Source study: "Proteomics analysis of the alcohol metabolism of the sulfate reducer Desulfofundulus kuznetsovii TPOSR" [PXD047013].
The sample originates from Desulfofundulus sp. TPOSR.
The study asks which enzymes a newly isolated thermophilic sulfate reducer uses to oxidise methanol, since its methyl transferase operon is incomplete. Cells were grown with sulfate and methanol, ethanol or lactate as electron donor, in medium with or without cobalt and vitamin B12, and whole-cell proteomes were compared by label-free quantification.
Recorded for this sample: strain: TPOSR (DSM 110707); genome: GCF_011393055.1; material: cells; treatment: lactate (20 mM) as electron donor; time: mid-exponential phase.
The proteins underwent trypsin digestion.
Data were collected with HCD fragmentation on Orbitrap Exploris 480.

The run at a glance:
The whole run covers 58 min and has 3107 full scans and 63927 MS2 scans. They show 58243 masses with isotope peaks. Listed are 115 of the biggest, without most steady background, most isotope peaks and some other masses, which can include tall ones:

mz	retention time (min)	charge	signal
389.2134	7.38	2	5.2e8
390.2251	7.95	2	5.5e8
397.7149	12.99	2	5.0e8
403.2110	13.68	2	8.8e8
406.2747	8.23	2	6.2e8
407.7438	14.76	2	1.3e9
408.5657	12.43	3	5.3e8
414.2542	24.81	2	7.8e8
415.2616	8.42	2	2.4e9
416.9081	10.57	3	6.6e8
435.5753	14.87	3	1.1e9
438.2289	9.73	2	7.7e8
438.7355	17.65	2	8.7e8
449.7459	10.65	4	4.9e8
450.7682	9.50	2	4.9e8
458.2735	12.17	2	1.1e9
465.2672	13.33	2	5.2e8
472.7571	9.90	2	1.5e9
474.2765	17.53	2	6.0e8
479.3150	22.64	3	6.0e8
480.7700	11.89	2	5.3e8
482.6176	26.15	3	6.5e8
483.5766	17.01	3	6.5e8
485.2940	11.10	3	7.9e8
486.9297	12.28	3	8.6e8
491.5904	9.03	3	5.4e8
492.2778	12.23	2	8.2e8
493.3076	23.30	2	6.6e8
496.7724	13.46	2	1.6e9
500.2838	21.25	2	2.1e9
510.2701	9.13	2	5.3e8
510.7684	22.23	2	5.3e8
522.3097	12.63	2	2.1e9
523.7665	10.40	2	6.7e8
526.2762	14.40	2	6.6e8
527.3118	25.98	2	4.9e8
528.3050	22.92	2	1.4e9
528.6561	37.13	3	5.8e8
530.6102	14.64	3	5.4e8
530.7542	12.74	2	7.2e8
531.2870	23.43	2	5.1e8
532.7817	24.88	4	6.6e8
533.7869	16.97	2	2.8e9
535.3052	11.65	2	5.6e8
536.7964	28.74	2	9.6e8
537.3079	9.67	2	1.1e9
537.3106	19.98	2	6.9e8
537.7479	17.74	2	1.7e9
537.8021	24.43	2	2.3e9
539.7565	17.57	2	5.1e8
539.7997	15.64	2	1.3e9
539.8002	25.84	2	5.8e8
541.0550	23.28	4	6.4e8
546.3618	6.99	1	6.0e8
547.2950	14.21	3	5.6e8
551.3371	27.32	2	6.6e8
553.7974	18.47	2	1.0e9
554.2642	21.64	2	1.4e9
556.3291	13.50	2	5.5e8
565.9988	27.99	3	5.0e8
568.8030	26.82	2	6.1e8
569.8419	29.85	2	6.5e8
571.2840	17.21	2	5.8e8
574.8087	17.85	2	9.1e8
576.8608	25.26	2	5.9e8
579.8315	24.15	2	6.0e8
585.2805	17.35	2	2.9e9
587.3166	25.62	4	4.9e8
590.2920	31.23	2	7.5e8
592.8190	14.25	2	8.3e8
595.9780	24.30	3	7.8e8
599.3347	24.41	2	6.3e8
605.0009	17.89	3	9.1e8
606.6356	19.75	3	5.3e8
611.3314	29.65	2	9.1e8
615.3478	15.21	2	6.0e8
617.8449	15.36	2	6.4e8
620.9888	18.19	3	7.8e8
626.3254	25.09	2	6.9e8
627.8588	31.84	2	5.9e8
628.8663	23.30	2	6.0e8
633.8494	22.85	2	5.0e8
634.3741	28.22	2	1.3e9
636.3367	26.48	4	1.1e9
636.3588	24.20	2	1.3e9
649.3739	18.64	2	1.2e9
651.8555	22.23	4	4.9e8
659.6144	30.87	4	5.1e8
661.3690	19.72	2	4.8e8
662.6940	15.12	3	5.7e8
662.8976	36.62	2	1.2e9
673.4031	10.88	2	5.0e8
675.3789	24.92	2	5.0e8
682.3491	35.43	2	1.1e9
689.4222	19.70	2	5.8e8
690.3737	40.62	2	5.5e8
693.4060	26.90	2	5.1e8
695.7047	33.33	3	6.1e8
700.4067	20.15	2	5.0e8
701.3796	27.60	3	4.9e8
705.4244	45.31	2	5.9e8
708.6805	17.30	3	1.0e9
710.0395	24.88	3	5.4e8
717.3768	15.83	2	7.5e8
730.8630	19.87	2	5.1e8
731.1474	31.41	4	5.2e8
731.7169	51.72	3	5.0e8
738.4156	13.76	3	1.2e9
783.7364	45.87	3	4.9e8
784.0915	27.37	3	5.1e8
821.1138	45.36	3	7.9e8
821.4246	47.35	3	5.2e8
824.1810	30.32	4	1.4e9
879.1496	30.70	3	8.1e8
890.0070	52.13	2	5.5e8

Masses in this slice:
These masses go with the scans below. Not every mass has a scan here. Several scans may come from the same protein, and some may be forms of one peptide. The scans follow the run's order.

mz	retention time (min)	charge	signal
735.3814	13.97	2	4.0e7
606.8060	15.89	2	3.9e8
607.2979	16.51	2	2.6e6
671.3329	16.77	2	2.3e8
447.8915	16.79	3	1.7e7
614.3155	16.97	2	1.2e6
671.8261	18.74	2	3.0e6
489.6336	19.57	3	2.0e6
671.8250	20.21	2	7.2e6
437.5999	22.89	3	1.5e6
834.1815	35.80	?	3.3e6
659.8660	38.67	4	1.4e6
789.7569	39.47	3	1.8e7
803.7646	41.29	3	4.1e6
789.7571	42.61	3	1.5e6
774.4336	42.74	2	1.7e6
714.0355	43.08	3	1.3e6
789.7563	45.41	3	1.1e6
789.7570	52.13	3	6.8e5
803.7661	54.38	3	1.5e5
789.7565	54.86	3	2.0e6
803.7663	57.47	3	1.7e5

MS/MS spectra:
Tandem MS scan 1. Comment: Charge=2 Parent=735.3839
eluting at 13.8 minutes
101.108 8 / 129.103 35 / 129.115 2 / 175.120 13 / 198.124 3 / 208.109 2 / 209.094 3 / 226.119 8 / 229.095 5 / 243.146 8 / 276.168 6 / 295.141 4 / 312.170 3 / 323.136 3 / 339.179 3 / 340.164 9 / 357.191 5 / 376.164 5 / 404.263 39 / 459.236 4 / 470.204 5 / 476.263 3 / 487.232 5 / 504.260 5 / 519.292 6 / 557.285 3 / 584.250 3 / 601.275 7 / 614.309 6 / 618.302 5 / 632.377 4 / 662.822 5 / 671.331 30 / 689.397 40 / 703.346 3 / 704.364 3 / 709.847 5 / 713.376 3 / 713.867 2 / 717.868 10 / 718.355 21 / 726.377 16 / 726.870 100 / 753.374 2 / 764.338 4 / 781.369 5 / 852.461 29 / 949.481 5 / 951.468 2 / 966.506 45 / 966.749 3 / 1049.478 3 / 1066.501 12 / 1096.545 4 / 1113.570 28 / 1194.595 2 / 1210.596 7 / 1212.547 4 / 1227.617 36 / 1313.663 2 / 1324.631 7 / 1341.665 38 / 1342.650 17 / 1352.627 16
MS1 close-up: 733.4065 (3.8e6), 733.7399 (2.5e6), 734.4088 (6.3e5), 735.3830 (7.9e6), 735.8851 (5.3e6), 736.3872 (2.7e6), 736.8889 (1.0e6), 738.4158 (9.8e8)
Candidates, best first:
#1 KNNFNYGLDKTR (0.99)
Source protein: Quinone-modifying oxidoreductase subunit QmoA (SAMN02745219_03059, A0A1M6L541, Desulfofundulus thermosubterraneus)
Peak labels:
101.108  a(1)
129.115  Imm-R
175.120  y(1)
226.119  b(2)-NH3
229.095  internal NN
243.146  b(2)
276.168  y(2)
339.179  b(3)-H2O
340.164  b(3)-NH3
357.191  b(3)
376.164  internal NNF
404.263  y(3)
476.263  a(4)
487.232  b(4)-NH3
504.260  b(4)
519.292  y(4)
557.285  y(9) 2+
601.275  b(5)-NH3
614.309  y(10) 2+
618.302  b(5)
632.377  y(5)
662.822  y(11)-NH3 2+
671.331  y(11) 2+
689.397  y(6)
726.377  precursor-H2O 2+
726.870  precursor-NH3 2+
753.374  a(6)
764.338  b(6)-NH3
781.369  b(6)
852.461  y(7)
949.481  y(8)-NH3
951.468  b(8)
966.506  y(8)
1049.478  b(9)-NH3
1066.501  b(9)
1096.545  y(9)-NH3
1113.570  y(9)
1194.595  b(10)
1210.596  y(10)-NH3
1227.617  y(10)
1324.631  y(11)-NH3
1341.665  y(11)

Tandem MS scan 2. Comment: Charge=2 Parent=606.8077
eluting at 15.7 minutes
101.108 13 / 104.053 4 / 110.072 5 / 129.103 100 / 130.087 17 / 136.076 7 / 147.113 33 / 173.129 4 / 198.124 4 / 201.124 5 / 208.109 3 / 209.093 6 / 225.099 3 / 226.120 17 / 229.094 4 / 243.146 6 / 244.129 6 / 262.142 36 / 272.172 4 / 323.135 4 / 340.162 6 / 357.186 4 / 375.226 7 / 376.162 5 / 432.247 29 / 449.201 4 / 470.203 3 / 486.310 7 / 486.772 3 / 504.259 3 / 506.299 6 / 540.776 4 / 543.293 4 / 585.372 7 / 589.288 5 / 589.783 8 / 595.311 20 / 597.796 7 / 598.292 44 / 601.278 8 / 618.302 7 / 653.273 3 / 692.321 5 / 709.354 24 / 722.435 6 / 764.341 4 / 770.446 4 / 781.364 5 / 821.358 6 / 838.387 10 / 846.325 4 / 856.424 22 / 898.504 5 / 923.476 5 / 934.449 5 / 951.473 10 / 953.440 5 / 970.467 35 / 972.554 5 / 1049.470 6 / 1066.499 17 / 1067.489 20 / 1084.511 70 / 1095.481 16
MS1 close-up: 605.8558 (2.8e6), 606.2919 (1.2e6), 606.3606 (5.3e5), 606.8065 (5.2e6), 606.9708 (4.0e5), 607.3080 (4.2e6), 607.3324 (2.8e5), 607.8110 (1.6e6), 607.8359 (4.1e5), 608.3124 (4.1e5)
Against scan 1, this peptide measures about 257.15 Da lighter. The peaks in common include scan 1's b(2), b(3), b(4), b(5), b(6), b(8) and b(9). Moved by the same mass: scan 1's y(3) to 147.113 (y(1) here), y(4) to 262.142 (y(2) here), y(5) to 375.226 (y(3) here), y(6) to 432.247 (y(4) here), y(7) to 595.311 (y(5) here).
Candidates, best first:
#1 KNNFNYGLDK (0.99)
Source protein: Quinone-modifying oxidoreductase subunit QmoA (SAMN02745219_03059, A0A1M6L541, Desulfofundulus thermosubterraneus)
Peak labels:
101.108  a(1)
129.103  y(1)-H2O
130.087  y(1)-NH3
136.076  Imm-Y
147.113  y(1)
226.120  b(2)-NH3
229.094  internal NN
243.146  b(2)
244.129  y(2)-H2O
262.142  y(2)
340.162  b(3)-NH3
357.186  b(3)
375.226  y(3)
376.162  internal NNF
432.247  y(4)
449.201  internal YGLD
504.259  b(4)
595.311  y(5)
597.796  precursor-H2O 2+
598.292  precursor-NH3 2+
601.278  b(5)-NH3
618.302  b(5)
692.321  y(6)-NH3
709.354  y(6)
764.341  b(6)-NH3
781.364  b(6)
821.358  b(7)-NH3
838.387  b(7)
856.424  y(7)
923.476  a(8)
934.449  b(8)-NH3
951.473  b(8)
953.440  y(8)-NH3
970.467  y(8)
1049.470  b(9)-NH3
1066.499  b(9)
1067.489  y(9)-NH3
1084.511  y(9)

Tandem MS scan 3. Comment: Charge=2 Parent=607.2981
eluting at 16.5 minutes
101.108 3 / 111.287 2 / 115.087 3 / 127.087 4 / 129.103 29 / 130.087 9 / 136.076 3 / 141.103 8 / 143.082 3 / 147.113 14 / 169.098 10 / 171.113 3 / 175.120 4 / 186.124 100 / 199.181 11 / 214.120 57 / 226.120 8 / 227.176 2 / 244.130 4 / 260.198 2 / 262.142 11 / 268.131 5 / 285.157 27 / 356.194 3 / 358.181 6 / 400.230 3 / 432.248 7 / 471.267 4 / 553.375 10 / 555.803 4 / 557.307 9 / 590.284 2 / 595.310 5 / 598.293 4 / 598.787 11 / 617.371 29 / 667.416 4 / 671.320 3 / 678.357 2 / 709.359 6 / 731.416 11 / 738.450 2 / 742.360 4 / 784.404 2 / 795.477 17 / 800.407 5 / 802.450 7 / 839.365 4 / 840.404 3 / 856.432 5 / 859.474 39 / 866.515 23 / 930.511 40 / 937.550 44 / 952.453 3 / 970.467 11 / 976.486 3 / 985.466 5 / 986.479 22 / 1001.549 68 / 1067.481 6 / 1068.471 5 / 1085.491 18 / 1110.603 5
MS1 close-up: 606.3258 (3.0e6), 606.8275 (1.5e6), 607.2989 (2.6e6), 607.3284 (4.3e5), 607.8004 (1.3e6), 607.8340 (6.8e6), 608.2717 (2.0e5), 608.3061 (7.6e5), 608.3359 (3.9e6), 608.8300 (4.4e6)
Relative to scan 2, this peptide measures about 0.98 Da heavier. Recurring here: scan 2's y(1), y(2), y(4), y(5), y(6), y(7) and y(8). Moved by the same mass: that scan's b(2) to 244.130, b(7) to 839.365, b(8) to 952.453, b(9) to 1067.481, y(9) to 1085.491.
Candidates, best first:
#1 KN(+0.98)NFNYGLDK (0.95)
Source protein: Quinone-modifying oxidoreductase subunit QmoA (SAMN02745219_03059, A0A1M6L541, Desulfofundulus thermosubterraneus)
Peak labels:
101.108  a(1)
129.103  y(1)-H2O
130.087  y(1)-NH3
136.076  Imm-Y
147.113  y(1)
226.120  b(2)-H2O
244.130  b(2)
262.142  y(2)
432.248  y(4)
595.310  y(5)
598.293  precursor-H2O 2+
598.787  precursor-NH3 2+
709.359  y(6)
839.365  b(7)
856.432  y(7)
952.453  b(8)
970.467  y(8)
1067.481  b(9)
1068.471  y(9)-NH3
1085.491  y(9)

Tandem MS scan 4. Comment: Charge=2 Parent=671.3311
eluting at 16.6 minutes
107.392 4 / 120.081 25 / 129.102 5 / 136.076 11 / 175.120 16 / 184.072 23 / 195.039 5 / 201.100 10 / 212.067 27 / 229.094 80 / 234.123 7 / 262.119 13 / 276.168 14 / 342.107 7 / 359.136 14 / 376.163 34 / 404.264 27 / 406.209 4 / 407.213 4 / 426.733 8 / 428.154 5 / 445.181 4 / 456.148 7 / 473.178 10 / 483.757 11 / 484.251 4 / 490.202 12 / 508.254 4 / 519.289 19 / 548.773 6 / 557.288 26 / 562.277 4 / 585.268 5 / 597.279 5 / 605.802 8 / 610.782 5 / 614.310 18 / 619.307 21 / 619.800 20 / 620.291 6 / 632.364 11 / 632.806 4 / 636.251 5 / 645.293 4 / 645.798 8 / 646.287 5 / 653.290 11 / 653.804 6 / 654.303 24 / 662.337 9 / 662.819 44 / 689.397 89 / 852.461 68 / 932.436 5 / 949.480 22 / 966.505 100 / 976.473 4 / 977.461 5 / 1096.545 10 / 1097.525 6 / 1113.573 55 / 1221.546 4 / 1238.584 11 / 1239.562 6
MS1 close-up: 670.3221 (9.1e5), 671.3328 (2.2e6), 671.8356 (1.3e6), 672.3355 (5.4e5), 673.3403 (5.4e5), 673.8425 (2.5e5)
Compared with scan 1, this peptide measures about 128.11 Da lighter. The peaks in common include that scan's y(3), y(4), y(6), y(7), y(8), y(9), y(9) 2+ and y(10) 2+. Moved by the same mass: scan 1's b(4) to 376.163 (b(3) here), b(5) to 490.202 (b(4) here).
Candidates, best first:
#1 NNFNYGLDKTR (0.99)
Source protein: Quinone-modifying oxidoreductase subunit QmoA (SAMN02745219_03059, A0A1M6L541, Desulfofundulus thermosubterraneus)
Peak labels:
120.081  Imm-F
136.076  Imm-Y
175.120  y(1)
201.100  a(2)
212.067  b(2)-NH3
229.094  b(2)
234.123  internal NF-CO
262.119  internal NF
276.168  y(2)
359.136  b(3)-NH3
376.163  b(3)
404.264  y(3)
426.733  y(7) 2+
473.178  b(4)-NH3
483.757  y(8) 2+
490.202  b(4)
519.289  y(4)
548.773  y(9)-NH3 2+
557.288  y(9) 2+
605.802  y(10)-NH3 2+
614.310  y(10) 2+
662.819  precursor-NH3 2+
689.397  y(6)
852.461  y(7)
949.480  y(8)-NH3
966.505  y(8)
1096.545  y(9)-NH3
1113.573  y(9)

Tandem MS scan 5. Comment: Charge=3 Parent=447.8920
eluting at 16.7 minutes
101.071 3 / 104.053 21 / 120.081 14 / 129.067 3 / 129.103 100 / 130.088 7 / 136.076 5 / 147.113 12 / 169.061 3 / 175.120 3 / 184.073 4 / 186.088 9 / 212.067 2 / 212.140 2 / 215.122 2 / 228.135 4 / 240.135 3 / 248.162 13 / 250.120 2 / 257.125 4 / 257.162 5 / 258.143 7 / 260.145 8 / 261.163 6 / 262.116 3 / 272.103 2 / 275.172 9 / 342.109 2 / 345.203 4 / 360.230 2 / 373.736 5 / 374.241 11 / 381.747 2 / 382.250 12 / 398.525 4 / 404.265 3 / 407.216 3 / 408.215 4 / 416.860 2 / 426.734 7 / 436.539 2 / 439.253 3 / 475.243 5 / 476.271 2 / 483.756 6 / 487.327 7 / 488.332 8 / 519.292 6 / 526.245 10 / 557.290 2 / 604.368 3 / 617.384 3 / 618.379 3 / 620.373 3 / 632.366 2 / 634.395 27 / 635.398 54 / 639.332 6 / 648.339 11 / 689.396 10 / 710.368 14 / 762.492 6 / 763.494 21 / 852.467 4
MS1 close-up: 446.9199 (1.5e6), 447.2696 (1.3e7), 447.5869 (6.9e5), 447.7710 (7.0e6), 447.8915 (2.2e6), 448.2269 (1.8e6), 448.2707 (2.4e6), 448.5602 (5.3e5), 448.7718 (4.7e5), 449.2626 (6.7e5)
The same neutral mass as scan 4, in a different charge state and at about the same time. Shared peaks include that scan's y(1), y(3), y(4), y(6), y(7), y(7) 2+, y(8) 2+ and y(9) 2+.
Candidates, best first:
#1 NNFNYGLDKTR (0.99)
Source protein: Quinone-modifying oxidoreductase subunit QmoA (SAMN02745219_03059, A0A1M6L541, Desulfofundulus thermosubterraneus)
Peak labels:
120.081  Imm-F
136.076  Imm-Y
175.120  y(1)
212.067  b(2)-NH3
260.145  y(4) 2+
345.203  y(6) 2+
404.265  y(3)
426.734  y(7) 2+
475.243  y(8)-NH3 2+
483.756  y(8) 2+
519.292  y(4)
557.290  y(9) 2+
689.396  y(6)
852.467  y(7)
Another precursor seems to contribute: MKFLVQK/2 at m/z 447.27, with y(1) 147.113, y(2) 275.172, y(3) 374.241, b(3) 407.216, y(4) 487.327, y(5) 634.395, y(6) 762.492

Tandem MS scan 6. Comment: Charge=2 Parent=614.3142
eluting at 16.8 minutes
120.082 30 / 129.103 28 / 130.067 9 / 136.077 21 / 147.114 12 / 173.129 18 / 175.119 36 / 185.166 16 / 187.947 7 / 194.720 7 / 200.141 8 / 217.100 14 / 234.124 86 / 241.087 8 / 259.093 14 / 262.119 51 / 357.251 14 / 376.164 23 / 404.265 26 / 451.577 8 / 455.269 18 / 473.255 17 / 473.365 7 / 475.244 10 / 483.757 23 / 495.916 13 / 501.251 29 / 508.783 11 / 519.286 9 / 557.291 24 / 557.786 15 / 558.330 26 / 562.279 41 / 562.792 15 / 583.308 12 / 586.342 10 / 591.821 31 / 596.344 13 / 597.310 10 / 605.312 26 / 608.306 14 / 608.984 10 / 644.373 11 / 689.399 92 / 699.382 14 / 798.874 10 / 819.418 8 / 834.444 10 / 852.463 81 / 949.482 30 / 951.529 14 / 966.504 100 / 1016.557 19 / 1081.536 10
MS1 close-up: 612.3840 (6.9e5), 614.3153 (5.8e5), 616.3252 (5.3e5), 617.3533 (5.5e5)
Relative to scan 4, the neutral mass is about 114.03 Da lighter. Shared peaks include that scan's y(1), y(3), y(6), y(7), y(8), y(8) 2+ and y(9) 2+. Shifted by that mass: scan 4's b(4) to 376.164 (b(3) here).
Candidates, best first:
#1 NFNYGLDKTR (0.99)
Source protein: Quinone-modifying oxidoreductase subunit QmoA (SAMN02745219_03059, A0A1M6L541, Desulfofundulus thermosubterraneus)
Peak labels:
120.082  Imm-F
136.077  Imm-Y
175.119  y(1)
234.124  a(2)
262.119  b(2)
376.164  b(3)
404.265  y(3)
475.244  y(8)-NH3 2+
483.757  y(8) 2+
557.291  y(9) 2+
605.312  precursor-H2O 2+
689.399  y(6)
852.463  y(7)
949.482  y(8)-NH3
966.504  y(8)

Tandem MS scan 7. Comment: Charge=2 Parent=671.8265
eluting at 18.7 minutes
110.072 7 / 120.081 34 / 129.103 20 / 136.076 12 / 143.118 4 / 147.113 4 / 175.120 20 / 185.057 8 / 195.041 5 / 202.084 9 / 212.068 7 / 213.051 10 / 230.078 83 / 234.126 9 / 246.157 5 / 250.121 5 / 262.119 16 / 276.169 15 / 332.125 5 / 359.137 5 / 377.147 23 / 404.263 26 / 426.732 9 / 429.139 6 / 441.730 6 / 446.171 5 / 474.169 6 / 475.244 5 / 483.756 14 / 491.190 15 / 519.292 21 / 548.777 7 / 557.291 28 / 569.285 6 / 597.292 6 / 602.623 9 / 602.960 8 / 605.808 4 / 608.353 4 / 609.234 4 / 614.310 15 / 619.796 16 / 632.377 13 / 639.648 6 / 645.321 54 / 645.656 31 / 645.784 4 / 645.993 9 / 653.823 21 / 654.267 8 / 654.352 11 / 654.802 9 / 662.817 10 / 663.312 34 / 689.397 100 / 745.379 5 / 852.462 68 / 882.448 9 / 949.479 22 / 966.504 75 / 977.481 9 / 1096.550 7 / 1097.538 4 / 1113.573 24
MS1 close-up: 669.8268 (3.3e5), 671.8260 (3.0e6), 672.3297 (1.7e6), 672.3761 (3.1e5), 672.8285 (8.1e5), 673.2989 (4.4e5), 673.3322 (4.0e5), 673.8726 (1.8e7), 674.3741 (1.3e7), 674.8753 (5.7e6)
Compared with scan 5, the neutral mass is about 0.98 Da heavier. The peaks in common include scan 5's y(1), y(3), y(4), y(6), y(7), y(7) 2+, y(8) 2+ and y(9) 2+.
Candidates, best first:
#1 N(+0.98)NFNYGLDKTR (0.90)
#2 NN(+0.98)FNYGLDKTR (0.05)
Localization is not certain.
Source protein: Quinone-modifying oxidoreductase subunit QmoA (SAMN02745219_03059, A0A1M6L541, Desulfofundulus thermosubterraneus)
Peak labels for the first candidate:
120.081  Imm-F
136.076  Imm-Y
175.120  y(1)
202.084  a(2)
212.068  b(2)-H2O
213.051  b(2)-NH3
230.078  b(2)
234.126  internal NF-CO
262.119  internal NF
276.169  y(2)
359.137  b(3)-H2O
377.147  b(3)
404.263  y(3)
426.732  y(7) 2+
474.169  b(4)-NH3
475.244  y(8)-NH3 2+
483.756  y(8) 2+
491.190  b(4)
519.292  y(4)
548.777  y(9)-NH3 2+
557.291  y(9) 2+
614.310  y(10) 2+
632.377  y(5)
662.817  precursor-H2O 2+
663.312  precursor-NH3 2+
689.397  y(6)
852.462  y(7)
949.479  y(8)-NH3
966.504  y(8)
1096.550  y(9)-NH3
1113.573  y(9)

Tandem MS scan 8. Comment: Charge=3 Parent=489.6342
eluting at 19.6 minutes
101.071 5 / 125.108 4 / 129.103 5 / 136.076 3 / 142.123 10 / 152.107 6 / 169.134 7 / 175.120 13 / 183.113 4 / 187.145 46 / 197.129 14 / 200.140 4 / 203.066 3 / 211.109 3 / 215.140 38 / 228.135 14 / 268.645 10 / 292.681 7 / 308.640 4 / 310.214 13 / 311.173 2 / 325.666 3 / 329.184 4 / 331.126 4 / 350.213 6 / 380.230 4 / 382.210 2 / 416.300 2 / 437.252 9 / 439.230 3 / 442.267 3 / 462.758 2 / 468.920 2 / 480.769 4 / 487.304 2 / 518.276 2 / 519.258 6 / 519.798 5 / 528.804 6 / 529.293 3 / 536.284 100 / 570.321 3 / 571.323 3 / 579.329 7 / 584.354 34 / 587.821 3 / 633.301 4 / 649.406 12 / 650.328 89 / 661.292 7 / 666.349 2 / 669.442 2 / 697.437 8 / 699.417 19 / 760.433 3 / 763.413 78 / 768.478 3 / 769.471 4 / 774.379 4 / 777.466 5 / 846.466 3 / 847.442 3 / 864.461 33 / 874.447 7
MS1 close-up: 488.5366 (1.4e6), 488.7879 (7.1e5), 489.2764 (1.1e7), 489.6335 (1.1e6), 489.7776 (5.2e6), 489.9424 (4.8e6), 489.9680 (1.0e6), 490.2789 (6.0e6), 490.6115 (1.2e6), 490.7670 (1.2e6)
Candidates, best first:
#1 RITVNLAPADLRK (0.90)
Source protein: Magnesium chelatase family protein (SAMN02745219_03265, A0A1M6LXE5, Desulfofundulus thermosubterraneus)
Peak labels:
129.103  y(1)-H2O
200.140  y(3)-NH3 2+
292.681  b(5) 2+
350.213  y(6) 2+
416.300  y(3)
584.354  b(5)
669.442  a(6)
697.437  b(6)
699.417  y(6)
768.478  b(7)

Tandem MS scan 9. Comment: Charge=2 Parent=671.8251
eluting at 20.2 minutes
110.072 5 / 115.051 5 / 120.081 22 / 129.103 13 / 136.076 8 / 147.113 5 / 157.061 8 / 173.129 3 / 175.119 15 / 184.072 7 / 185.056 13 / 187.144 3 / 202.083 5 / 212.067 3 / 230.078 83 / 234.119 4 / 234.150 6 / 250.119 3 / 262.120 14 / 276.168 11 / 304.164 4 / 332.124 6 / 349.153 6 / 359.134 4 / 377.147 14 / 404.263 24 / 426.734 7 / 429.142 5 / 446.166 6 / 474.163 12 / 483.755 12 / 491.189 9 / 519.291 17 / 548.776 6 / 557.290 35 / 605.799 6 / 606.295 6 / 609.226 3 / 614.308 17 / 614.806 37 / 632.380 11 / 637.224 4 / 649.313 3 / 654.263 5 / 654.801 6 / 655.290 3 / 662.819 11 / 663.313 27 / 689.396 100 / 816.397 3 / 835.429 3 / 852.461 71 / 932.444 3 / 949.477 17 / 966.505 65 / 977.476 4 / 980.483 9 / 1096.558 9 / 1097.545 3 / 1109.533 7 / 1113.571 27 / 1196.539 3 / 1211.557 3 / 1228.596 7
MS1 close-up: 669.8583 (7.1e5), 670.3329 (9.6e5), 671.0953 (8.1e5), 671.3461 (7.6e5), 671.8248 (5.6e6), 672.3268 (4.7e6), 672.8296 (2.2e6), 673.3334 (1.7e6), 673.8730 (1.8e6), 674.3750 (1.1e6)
Same precursor as scan 7. A modification may sit on another residue here, which would move the fragments between the two sites. Recurring here: that scan's y(5), y(6), y(7), y(7) 2+, y(8), y(8) 2+, y(9) and y(9) 2+.
Candidates, best first:
#1 NN(+0.98)FNYGLDKTR (0.85)
#2 N(+0.98)NFNYGLDKTR (0.10)
Localization is not certain.
Source protein: Quinone-modifying oxidoreductase subunit QmoA (SAMN02745219_03059, A0A1M6L541, Desulfofundulus thermosubterraneus)
Peak labels for the first candidate:
120.081  Imm-F
136.076  Imm-Y
175.119  y(1)
202.083  a(2)
212.067  b(2)-H2O
230.078  b(2)
262.120  internal FN
276.168  y(2)
349.153  a(3)
359.134  b(3)-H2O
377.147  b(3)
404.263  y(3)
426.734  y(7) 2+
474.163  b(4)-NH3
483.755  y(8) 2+
491.189  b(4)
519.291  y(4)
548.776  y(9)-NH3 2+
557.290  y(9) 2+
605.799  y(10)-H2O 2+
606.295  y(10)-NH3 2+
614.806  y(10) 2+
632.380  y(5)
637.224  b(5)-NH3
662.819  precursor-H2O 2+
663.313  precursor-NH3 2+
689.396  y(6)
835.429  y(7)-NH3
852.461  y(7)
949.477  y(8)-NH3
966.505  y(8)
1113.571  y(9)
1228.596  y(10)

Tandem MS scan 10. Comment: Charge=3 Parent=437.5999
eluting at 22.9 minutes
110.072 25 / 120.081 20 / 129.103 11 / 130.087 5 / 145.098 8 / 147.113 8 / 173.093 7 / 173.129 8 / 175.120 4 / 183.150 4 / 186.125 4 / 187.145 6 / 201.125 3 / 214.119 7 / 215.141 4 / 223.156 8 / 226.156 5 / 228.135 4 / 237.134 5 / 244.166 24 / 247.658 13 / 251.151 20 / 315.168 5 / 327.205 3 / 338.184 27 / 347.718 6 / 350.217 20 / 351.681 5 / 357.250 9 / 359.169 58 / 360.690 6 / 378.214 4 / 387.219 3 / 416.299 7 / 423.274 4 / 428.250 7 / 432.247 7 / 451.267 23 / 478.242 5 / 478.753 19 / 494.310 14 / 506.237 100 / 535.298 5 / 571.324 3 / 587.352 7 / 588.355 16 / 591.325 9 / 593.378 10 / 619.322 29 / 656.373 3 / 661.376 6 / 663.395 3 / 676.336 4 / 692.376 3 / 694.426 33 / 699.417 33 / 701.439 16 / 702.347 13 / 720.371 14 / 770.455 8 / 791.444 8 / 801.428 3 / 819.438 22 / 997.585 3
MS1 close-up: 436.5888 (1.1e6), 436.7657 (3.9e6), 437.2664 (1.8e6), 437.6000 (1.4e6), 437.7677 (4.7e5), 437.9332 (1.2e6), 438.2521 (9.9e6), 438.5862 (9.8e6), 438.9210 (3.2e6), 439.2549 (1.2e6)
Compared with scan 8, this peptide measures about 156.10 Da lighter. Shared peaks include scan 8's y(3), y(6) and y(6) 2+. Moved by the same mass: scan 8's b(5) to 428.250 (b(4) here).
Candidates, best first:
#1 ITVNLAPADLRK (0.90)
Source protein: Magnesium chelatase family protein (SAMN02745219_03265, A0A1M6LXE5, Desulfofundulus thermosubterraneus)
Peak labels:
129.103  y(1)-H2O
130.087  y(1)-NH3
147.113  y(1)
187.145  a(2)
215.141  b(2)
350.217  y(6) 2+
416.299  y(3)
428.250  b(4)
699.417  y(6)
770.455  y(7)
997.585  y(9)
Another precursor seems to contribute: RSDFITVHLPK/3 at m/z 438.25, with y(2) 244.166, y(3) 357.250, b(3) 359.169, y(4) 494.310, b(4) 506.237, y(5) 593.378, b(5) 619.322, y(6) 694.426, b(6) 720.371, b(7) 819.438

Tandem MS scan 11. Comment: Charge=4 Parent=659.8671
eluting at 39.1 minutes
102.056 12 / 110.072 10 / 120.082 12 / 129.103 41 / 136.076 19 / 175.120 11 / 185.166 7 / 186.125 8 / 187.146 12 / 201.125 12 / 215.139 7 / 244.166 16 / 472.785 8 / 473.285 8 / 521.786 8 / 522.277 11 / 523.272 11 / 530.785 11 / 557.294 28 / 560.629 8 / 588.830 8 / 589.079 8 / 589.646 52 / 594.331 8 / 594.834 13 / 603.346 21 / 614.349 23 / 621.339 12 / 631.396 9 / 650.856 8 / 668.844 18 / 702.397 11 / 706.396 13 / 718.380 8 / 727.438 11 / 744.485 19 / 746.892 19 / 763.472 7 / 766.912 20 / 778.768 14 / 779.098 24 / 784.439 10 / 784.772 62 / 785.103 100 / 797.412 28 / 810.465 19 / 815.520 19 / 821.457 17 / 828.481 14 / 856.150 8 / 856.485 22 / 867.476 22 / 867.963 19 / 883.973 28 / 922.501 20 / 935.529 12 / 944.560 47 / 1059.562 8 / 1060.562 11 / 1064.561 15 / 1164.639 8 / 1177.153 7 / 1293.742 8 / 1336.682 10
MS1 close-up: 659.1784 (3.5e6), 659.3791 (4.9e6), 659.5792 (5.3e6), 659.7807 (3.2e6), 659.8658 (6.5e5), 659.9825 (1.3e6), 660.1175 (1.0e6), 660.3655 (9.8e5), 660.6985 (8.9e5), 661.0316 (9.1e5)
Candidates, best first:
#1 IRFLTLAEVTGVSGQEGDFE(+14.02)VKVK (0.20)
#2 IRFLTLAEVTGVSGQEGDFEVK(+14.02)VK (0.15)
Localization is not certain.
Source protein: Quinone-modifying oxidoreductase subunit QmoA (SAMN02745219_03059, A0A1M6L541, Desulfofundulus thermosubterraneus), if the peptide is right
Peak labels for the first candidate:
102.056  Imm-E
120.082  Imm-F
129.103  y(1)-H2O
472.785  b(8) 2+
473.285  b(8) 2+ iso1
631.396  b(5)
668.844  y(12) 2+
718.380  y(13) 2+
744.485  b(6)
746.892  y(14) 2+
763.472  y(6)
797.412  y(15) 2+
815.520  b(7)
935.529  y(8)
944.560  b(8)
1064.561  y(9)
1336.682  y(12)

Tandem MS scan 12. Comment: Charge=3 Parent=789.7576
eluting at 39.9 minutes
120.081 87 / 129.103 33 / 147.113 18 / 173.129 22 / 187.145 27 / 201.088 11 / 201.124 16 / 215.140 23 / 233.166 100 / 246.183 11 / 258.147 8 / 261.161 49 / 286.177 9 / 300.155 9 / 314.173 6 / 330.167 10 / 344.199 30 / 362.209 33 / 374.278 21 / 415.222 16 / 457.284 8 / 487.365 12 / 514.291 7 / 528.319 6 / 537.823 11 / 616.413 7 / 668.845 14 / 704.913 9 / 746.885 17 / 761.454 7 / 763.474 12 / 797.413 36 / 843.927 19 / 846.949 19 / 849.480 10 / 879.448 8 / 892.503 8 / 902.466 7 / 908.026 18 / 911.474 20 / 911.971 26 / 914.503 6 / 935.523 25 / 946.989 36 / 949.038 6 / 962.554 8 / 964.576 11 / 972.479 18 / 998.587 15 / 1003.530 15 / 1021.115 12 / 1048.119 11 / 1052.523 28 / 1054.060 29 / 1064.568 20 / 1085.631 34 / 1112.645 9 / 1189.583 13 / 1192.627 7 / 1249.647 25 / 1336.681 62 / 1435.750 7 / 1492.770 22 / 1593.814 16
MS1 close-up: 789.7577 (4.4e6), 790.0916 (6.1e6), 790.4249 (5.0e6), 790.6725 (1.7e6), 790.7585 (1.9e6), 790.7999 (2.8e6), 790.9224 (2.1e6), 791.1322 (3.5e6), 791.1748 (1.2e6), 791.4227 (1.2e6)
Candidates, best first:
#1 FLTLAEVTGVSGQEGDFE(+14.02)VKVK (0.45)
#2 FLTLAEVTGVSGQEGDFEVK(+14.02)VK (0.25)
Localization is not certain.
Source protein: Quinone-modifying oxidoreductase subunit QmoA (SAMN02745219_03059, A0A1M6L541, Desulfofundulus thermosubterraneus), if the peptide is right
Peak labels for the first candidate:
120.081  Imm-F
129.103  y(1)-H2O
147.113  y(1)
173.129  internal VT-CO
187.145  internal LT-CO
201.088  internal AE
201.124  internal VT
215.140  internal LT
233.166  a(2)
246.183  y(2)
258.147  internal VTG
261.161  b(2)
286.177  internal TLA
300.155  internal AEV
314.173  internal LAE
330.167  internal EVT
344.199  b(3)-H2O
362.209  b(3)
374.278  y(3)
415.222  internal TLAE
457.284  b(4)-H2O
528.319  b(5)-H2O
668.845  y(12) 2+
746.885  y(14) 2+
763.474  y(6)
797.413  y(15) 2+
846.949  y(16) 2+
902.466  y(17)-H2O 2+
911.474  y(17) 2+
911.971  y(17) 2+ iso1
914.503  b(9)-H2O
935.523  y(8)
946.989  y(18) 2+
1003.530  y(19) 2+
1054.060  y(20) 2+
1064.568  y(9)
1192.627  y(10)
1249.647  y(11)
1336.681  y(12)
1435.750  y(13)
1492.770  y(14)
1593.814  y(15)

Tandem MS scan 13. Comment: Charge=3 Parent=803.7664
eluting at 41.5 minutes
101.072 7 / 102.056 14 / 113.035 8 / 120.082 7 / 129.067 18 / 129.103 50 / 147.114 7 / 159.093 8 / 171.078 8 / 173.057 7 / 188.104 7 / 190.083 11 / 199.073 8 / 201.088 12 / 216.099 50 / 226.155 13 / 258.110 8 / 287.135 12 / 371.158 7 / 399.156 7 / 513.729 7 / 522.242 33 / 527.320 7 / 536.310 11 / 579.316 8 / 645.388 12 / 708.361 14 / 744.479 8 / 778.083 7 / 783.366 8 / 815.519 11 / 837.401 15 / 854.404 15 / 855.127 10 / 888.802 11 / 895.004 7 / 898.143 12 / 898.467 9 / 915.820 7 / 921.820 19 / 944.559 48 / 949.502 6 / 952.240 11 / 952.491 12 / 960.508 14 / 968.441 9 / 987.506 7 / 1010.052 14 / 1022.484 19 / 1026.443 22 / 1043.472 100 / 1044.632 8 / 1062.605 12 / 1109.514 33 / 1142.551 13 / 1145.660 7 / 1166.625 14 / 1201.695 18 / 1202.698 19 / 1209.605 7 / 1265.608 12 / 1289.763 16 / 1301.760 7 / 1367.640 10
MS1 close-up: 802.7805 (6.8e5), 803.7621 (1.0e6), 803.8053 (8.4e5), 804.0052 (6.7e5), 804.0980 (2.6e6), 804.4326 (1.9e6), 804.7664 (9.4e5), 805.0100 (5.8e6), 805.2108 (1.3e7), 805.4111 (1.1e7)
Candidates, best first:
#1 IRFLTLAEVTGVSGQEGDFE(+14.02)VK (0.80)
#2 IRFLTLAEVTGVSGQEGD(+14.02)FEVK (0.05)
Localization is not certain.
Source protein: Quinone-modifying oxidoreductase subunit QmoA (SAMN02745219_03059, A0A1M6L541, Desulfofundulus thermosubterraneus)
Peak labels for the first candidate:
101.072  Imm-Q
102.056  Imm-E
120.082  Imm-F
129.103  y(1)-H2O
147.114  y(1)
536.310  y(4)
708.361  y(6)
744.479  b(6)
815.519  b(7)
837.401  y(7)
944.559  b(8)
1022.484  y(9)
1109.514  y(10)
1201.695  b(11)
1202.698  b(11) iso1
1265.608  y(12)

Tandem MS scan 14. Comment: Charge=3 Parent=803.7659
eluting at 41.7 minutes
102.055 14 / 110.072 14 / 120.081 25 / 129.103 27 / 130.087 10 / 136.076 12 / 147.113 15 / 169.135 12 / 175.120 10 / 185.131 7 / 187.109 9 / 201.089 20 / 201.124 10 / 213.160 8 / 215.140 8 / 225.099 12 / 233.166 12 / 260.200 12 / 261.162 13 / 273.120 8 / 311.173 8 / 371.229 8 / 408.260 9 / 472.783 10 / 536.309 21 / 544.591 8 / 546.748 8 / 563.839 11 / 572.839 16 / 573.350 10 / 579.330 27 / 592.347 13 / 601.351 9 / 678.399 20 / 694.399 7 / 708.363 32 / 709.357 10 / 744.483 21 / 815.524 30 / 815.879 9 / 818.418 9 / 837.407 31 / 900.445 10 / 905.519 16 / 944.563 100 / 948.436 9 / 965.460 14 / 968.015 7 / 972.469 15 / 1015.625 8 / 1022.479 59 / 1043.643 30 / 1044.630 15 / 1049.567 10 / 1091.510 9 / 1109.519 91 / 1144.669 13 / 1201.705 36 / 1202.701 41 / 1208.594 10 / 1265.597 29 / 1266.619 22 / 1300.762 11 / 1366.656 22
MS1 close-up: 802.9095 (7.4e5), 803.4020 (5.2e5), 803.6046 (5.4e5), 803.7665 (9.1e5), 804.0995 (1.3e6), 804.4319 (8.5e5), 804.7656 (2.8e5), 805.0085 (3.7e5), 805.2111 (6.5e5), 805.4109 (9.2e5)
Candidates, best first:
#1 IRFLTLAEVTGVSGQEGDFE(+14.02)VK (0.65)
Source protein: Quinone-modifying oxidoreductase subunit QmoA (SAMN02745219_03059, A0A1M6L541, Desulfofundulus thermosubterraneus), if the peptide is right
Peak labels:
102.055  Imm-E
120.081  Imm-F
129.103  y(1)-H2O
130.087  y(1)-NH3
147.113  y(1)
187.109  internal VS
201.089  internal AE
201.124  internal VT
215.140  internal LT
233.166  internal FL-CO
261.162  internal FL
273.120  internal SGQ
371.229  y(3)-H2O
408.260  b(7) 2+
472.783  b(8) 2+
536.309  y(4)
546.748  y(10)-NH3 2+
563.839  b(10)-H2O 2+
572.839  b(10) 2+
592.347  b(11)-H2O 2+
601.351  b(11) 2+
694.399  b(13) 2+
708.363  y(6)
744.483  b(6)
815.524  b(7)
837.407  y(7)
944.563  b(8)
948.436  y(8)-NH3
965.460  y(8)
1022.479  y(9)
1043.643  b(9)
1091.510  y(10)-H2O
1109.519  y(10)
1144.669  b(10)
1201.705  b(11)
1202.701  b(11) iso1
1208.594  y(11)
1265.597  y(12)
1300.762  b(12)
1366.656  y(13)

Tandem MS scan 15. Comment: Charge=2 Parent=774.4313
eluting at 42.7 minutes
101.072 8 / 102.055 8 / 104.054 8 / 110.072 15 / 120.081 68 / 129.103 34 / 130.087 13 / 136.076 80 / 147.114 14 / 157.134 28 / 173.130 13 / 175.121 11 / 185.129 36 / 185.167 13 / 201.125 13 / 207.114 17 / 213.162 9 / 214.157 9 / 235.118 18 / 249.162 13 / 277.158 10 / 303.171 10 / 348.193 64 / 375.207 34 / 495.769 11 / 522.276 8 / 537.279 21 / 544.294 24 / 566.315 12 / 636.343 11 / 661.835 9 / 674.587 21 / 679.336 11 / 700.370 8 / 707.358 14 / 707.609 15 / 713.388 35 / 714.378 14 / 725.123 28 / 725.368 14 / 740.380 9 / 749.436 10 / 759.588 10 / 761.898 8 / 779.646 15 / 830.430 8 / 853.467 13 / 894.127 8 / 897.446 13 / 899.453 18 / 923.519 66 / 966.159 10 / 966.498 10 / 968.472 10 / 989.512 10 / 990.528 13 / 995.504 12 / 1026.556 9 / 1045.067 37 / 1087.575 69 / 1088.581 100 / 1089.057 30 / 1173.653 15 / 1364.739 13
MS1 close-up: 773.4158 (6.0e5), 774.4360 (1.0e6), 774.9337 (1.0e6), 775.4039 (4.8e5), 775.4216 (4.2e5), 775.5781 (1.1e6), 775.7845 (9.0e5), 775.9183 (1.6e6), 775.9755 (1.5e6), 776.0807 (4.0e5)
Candidates, best first:
#1 AIYLPHLFAFPMK (0.99)
Source protein: Quinone-modifying oxidoreductase subunit QmoA (SAMN02745219_03059, A0A1M6L541, Desulfofundulus thermosubterraneus)
Peak labels:
104.054  Imm-M
110.072  Imm-H
120.081  Imm-F
129.103  y(1)-H2O
130.087  y(1)-NH3
136.076  Imm-Y
147.114  y(1)
157.134  a(2)
185.129  b(2)
348.193  b(3)
375.207  y(3)
495.769  y(8) 2+
522.276  y(4)
544.294  y(9) 2+
566.315  internal PHLFA
740.380  y(6)
853.467  y(7)
990.528  y(8)
1087.575  y(9)
1173.653  b(10)

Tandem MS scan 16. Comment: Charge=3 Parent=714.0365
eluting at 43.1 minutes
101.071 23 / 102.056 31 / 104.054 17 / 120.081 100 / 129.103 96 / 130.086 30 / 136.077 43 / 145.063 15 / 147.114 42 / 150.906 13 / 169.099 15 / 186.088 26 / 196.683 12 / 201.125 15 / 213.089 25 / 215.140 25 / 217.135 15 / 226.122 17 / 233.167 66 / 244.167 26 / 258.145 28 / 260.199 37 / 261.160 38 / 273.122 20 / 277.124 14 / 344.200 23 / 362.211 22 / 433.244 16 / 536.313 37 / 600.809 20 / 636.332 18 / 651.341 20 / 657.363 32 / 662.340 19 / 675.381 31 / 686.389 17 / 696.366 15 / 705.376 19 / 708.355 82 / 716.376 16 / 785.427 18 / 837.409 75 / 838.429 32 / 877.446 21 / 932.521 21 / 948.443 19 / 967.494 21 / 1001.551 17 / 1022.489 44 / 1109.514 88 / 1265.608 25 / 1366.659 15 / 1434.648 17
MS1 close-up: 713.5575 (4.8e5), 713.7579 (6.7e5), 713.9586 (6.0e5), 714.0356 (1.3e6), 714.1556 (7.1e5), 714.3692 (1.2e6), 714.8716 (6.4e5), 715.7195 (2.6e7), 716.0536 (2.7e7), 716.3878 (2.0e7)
Candidates, best first:
#1 FLTLAEVTGVSGQEGDFE(+14.02)VK (0.55)
Source protein: Quinone-modifying oxidoreductase subunit QmoA (SAMN02745219_03059, A0A1M6L541, Desulfofundulus thermosubterraneus), if the peptide is right
Peak labels:
101.071  Imm-Q
102.056  Imm-E
120.081  Imm-F
129.103  y(1)-H2O
130.086  y(1)-NH3
145.063  internal SG
147.114  y(1)
186.088  internal GQ
201.125  internal VT
215.140  internal LT
233.167  a(2)
258.145  internal VTG
261.160  b(2)
273.122  internal SGQ
344.200  b(3)-H2O
362.211  b(3)
536.313  y(4)
651.341  y(5)
657.363  b(6)-H2O
675.381  b(6)
708.355  y(6)
837.409  y(7)
932.521  b(9)
948.443  y(8)-NH3
1022.489  y(9)
1109.514  y(10)
1265.608  y(12)
1366.659  y(13)

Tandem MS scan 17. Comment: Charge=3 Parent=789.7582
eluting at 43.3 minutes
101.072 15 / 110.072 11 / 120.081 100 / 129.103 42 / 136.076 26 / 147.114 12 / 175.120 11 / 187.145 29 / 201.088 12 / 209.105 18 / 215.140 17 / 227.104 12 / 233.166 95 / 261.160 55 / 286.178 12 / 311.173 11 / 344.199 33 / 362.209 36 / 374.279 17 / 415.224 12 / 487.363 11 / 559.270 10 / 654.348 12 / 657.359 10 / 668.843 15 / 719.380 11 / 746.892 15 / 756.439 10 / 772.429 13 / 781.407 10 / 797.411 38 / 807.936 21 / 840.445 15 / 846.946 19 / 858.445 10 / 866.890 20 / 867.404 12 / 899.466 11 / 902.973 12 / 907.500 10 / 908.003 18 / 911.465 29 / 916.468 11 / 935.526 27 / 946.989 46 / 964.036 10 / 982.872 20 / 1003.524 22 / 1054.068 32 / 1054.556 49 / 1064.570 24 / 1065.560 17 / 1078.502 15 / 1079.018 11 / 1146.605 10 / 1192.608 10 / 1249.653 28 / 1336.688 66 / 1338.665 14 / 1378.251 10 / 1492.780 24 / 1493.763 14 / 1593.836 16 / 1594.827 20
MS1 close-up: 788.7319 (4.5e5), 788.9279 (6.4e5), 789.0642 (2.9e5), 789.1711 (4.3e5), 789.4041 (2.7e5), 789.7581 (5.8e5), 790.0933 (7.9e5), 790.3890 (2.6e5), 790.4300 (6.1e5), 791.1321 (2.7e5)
Candidates, best first: not identified

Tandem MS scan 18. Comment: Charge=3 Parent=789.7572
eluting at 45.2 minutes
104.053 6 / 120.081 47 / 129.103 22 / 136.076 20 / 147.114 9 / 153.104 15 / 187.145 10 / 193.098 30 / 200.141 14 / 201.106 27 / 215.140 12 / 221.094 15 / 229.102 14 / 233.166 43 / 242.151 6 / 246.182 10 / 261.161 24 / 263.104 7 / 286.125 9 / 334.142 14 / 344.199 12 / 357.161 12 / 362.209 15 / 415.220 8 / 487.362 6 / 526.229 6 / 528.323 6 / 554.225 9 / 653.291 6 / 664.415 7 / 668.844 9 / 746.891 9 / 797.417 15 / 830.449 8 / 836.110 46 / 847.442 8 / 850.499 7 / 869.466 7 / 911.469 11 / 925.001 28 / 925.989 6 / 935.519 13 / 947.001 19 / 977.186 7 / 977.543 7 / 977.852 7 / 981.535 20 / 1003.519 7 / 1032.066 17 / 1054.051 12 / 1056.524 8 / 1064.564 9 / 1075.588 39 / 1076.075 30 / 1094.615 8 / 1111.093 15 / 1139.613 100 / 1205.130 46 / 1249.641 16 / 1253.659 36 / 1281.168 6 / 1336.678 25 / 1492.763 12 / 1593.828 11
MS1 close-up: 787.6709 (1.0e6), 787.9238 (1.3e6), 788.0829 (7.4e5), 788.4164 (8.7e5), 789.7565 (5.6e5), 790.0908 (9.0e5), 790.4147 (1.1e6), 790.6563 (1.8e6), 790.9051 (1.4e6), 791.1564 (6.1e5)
Candidates, best first:
#1 FLTLAEVTGVSGQEGDFEVK(+14.02)VK (0.75)
#2 FLTLAEVTGVSGQEGD(+14.02)FEVKVK (0.10)
Localization is not certain.
Source protein: Quinone-modifying oxidoreductase subunit QmoA (SAMN02745219_03059, A0A1M6L541, Desulfofundulus thermosubterraneus)
Peak labels for the first candidate:
120.081  Imm-F
129.103  y(1)-H2O
147.114  y(1)
233.166  a(2)
246.182  y(2)
261.161  b(2)
344.199  b(3)-H2O
362.209  b(3)
415.220  internal TLAE
487.362  y(4)
528.323  b(5)-H2O
668.844  y(12) 2+
746.891  y(14) 2+
797.417  y(15) 2+
911.469  y(17) 2+
935.519  y(8)
947.001  y(18) 2+
1003.519  y(19) 2+
1054.051  y(20) 2+
1064.564  y(9)
1111.093  b(21) 2+
1249.641  y(11)
1336.678  y(12)
1492.763  y(14)
1593.828  y(15)

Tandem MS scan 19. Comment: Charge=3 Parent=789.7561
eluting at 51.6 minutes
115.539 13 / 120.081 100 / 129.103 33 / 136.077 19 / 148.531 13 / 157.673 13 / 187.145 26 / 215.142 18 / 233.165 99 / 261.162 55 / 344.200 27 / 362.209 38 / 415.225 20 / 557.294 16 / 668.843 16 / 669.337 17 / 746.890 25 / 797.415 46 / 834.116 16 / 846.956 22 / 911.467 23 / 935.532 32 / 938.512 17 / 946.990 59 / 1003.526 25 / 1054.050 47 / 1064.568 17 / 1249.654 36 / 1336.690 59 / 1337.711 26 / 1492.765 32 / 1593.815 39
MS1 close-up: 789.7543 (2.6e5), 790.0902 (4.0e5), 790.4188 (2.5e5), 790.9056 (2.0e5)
Candidates, best first: unidentified

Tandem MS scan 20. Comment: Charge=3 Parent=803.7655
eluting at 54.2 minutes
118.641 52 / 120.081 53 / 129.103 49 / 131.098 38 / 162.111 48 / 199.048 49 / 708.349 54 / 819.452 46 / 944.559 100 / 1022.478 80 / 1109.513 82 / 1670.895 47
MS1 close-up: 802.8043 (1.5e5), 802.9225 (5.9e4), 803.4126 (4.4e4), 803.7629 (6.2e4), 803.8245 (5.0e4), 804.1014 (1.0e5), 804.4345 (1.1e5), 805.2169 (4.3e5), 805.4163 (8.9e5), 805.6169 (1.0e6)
Candidates, best first: unassigned

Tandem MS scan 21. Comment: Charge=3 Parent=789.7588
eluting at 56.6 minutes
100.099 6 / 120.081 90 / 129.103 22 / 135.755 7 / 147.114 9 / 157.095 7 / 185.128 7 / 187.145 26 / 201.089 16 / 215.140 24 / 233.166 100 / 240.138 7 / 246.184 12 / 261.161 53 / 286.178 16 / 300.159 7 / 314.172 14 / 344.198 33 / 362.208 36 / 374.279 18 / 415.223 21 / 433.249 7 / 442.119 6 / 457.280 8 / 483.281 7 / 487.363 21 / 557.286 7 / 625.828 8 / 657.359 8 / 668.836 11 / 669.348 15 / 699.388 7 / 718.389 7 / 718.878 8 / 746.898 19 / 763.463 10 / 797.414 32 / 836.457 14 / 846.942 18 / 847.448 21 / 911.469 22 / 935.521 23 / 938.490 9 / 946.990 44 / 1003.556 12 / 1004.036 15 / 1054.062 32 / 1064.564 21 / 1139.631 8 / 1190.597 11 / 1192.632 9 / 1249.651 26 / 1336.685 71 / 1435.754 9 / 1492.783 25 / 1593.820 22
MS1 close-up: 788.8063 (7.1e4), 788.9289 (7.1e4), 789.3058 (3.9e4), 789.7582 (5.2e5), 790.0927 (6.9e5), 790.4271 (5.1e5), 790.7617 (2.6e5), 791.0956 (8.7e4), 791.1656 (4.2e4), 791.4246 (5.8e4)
Candidates, best first:
#1 FLTLAEVTGVSGQEGDFEVK(+14.02)VK (0.35)
#2 FLTLAEVTGVSGQEGDFE(+14.02)VKVK (0.35)
#3 FLTLAEVTGVSGQEGD(+14.02)FEVKVK (0.10)
Localization is not certain.
Source protein: Quinone-modifying oxidoreductase subunit QmoA (SAMN02745219_03059, A0A1M6L541, Desulfofundulus thermosubterraneus), if the peptide is right
Peak labels for the first candidate:
120.081  Imm-F
129.103  y(1)-H2O
147.114  y(1)
185.128  internal LA
187.145  internal LT-CO
201.089  internal AE
215.140  internal LT
233.166  a(2)
246.184  y(2)
261.161  b(2)
286.178  internal TLA
300.159  internal AEV
314.172  internal LAE
344.198  b(3)-H2O
362.208  b(3)
415.223  internal TLAE
457.280  b(4)-H2O
487.363  y(4)
657.359  b(6)-H2O
668.836  y(12) 2+
718.389  y(13) 2+
746.898  y(14) 2+
763.463  y(6)
797.414  y(15) 2+
846.942  y(16) 2+
847.448  y(16) 2+ iso1
911.469  y(17) 2+
935.521  y(8)
938.490  y(18)-NH3 2+
946.990  y(18) 2+
1054.062  y(20) 2+
1064.564  y(9)
1192.632  y(10)
1249.651  y(11)
1336.685  y(12)
1435.754  y(13)
1492.783  y(14)
1593.820  y(15)

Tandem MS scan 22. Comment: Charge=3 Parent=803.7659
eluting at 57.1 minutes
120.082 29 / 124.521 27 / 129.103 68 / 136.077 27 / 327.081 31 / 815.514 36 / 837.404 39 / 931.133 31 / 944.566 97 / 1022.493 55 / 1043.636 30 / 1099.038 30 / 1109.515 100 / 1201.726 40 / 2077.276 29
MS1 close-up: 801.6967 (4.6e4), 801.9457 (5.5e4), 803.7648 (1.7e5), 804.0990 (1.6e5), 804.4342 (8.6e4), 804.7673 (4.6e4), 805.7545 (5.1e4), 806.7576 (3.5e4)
Candidates, best first:
#1 IRFLTLAEVTGVSGQEGD(+14.02)FEVK (0.20)
#2 IRFLTLAEVTGVSGQE(+14.02)GDFEVK (0.10)
#3 IRFLTLAEVTGVSGQEGDFE(+14.02)VK (0.10)
Localization is not certain.
Source protein: Quinone-modifying oxidoreductase subunit QmoA (SAMN02745219_03059, A0A1M6L541, Desulfofundulus thermosubterraneus), if the peptide is right
Peak labels for the first candidate:
120.082  Imm-F
129.103  y(1)-H2O
815.514  b(7)
837.404  y(7)
944.566  b(8)
1022.493  y(9)
1043.636  b(9)
1109.515  y(10)
1201.726  b(11)

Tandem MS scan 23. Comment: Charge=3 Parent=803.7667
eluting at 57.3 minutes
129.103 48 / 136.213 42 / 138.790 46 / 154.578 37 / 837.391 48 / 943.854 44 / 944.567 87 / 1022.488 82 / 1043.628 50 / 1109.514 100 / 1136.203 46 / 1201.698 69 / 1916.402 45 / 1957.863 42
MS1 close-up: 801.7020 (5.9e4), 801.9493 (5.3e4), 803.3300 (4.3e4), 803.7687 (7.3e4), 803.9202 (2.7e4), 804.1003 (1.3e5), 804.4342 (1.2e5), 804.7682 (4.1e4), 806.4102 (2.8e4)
Candidates, best first:
#1 IRFLTLAEVTGVSGQEGD(+14.02)FEVK (0.20)
#2 IRFLTLAEVTGVSGQE(+14.02)GDFEVK (0.10)
#3 IRFLTLAEVTGVSGQEGDFE(+14.02)VK (0.10)
Localization is not certain.
Source protein: Quinone-modifying oxidoreductase subunit QmoA (SAMN02745219_03059, A0A1M6L541, Desulfofundulus thermosubterraneus), if the peptide is right
Peak labels for the first candidate:
129.103  y(1)-H2O
837.391  y(7)
944.567  b(8)
1022.488  y(9)
1043.628  b(9)
1109.514  y(10)
1201.698  b(11)

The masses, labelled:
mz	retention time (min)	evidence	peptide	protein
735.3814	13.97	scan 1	KNNFNYGLDKTR	Quinone-modifying oxidoreductase subunit QmoA (A0A1M6L541)
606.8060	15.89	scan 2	KNNFNYGLDK	Quinone-modifying oxidoreductase subunit QmoA (A0A1M6L541)
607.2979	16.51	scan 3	KN(+0.98)NFNYGLDK	Quinone-modifying oxidoreductase subunit QmoA (A0A1M6L541)
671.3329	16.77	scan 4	NNFNYGLDKTR	Quinone-modifying oxidoreductase subunit QmoA (A0A1M6L541)
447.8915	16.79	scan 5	NNFNYGLDKTR	Quinone-modifying oxidoreductase subunit QmoA (A0A1M6L541)
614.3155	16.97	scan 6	NFNYGLDKTR	Quinone-modifying oxidoreductase subunit QmoA (A0A1M6L541)
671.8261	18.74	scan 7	N(+0.98)NFNYGLDKTR (site uncertain)	Quinone-modifying oxidoreductase subunit QmoA (A0A1M6L541)
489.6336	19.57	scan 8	RITVNLAPADLRK	Magnesium chelatase family protein (A0A1M6LXE5)
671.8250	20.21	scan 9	NN(+0.98)FNYGLDKTR (site uncertain)	Quinone-modifying oxidoreductase subunit QmoA (A0A1M6L541)
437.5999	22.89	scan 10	ITVNLAPADLRK	Magnesium chelatase family protein (A0A1M6LXE5)
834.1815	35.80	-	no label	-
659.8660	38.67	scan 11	IRFLTLAEVTGVSGQEGDFE(+14.02)VKVK (only a guess)	Quinone-modifying oxidoreductase subunit QmoA (A0A1M6L541), if the peptide is right
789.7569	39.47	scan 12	FLTLAEVTGVSGQEGDFE(+14.02)VKVK (only a guess)	Quinone-modifying oxidoreductase subunit QmoA (A0A1M6L541), if the peptide is right
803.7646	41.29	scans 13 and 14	IRFLTLAEVTGVSGQEGDFE(+14.02)VK (site uncertain)	Quinone-modifying oxidoreductase subunit QmoA (A0A1M6L541)
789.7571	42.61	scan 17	no label	-
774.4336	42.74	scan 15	AIYLPHLFAFPMK	Quinone-modifying oxidoreductase subunit QmoA (A0A1M6L541)
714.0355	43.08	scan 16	FLTLAEVTGVSGQEGDFE(+14.02)VK (uncertain)	Quinone-modifying oxidoreductase subunit QmoA (A0A1M6L541), if the peptide is right
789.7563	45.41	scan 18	FLTLAEVTGVSGQEGDFEVK(+14.02)VK (site uncertain)	Quinone-modifying oxidoreductase subunit QmoA (A0A1M6L541)
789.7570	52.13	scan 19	no label	-
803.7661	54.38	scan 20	no label	-
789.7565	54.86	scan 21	FLTLAEVTGVSGQEGDFEVK(+14.02)VK (only a guess)	Quinone-modifying oxidoreductase subunit QmoA (A0A1M6L541), if the peptide is right
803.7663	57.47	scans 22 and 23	IRFLTLAEVTGVSGQEGD(+14.02)FEVK (only a guess)	Quinone-modifying oxidoreductase subunit QmoA (A0A1M6L541), if the peptide is right

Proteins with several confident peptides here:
- Scans 1, 2, 3, 4, 5, 6, 7, 9, 13, 15 and 18: 7 peptides of Quinone-modifying oxidoreductase subunit QmoA (SAMN02745219_03059, A0A1M6L541, Desulfofundulus thermosubterraneus). These scans cover residues 72-95 and 120-144 of its 413 residues. Scans 11, 12, 14, 16, 21, 22 and 23 may belong here too.
- Scans 8 and 10: 2 peptides of Magnesium chelatase family protein (SAMN02745219_03265, A0A1M6LXE5, Desulfofundulus thermosubterraneus). These scans cover residues 63-75 of its 511 residues.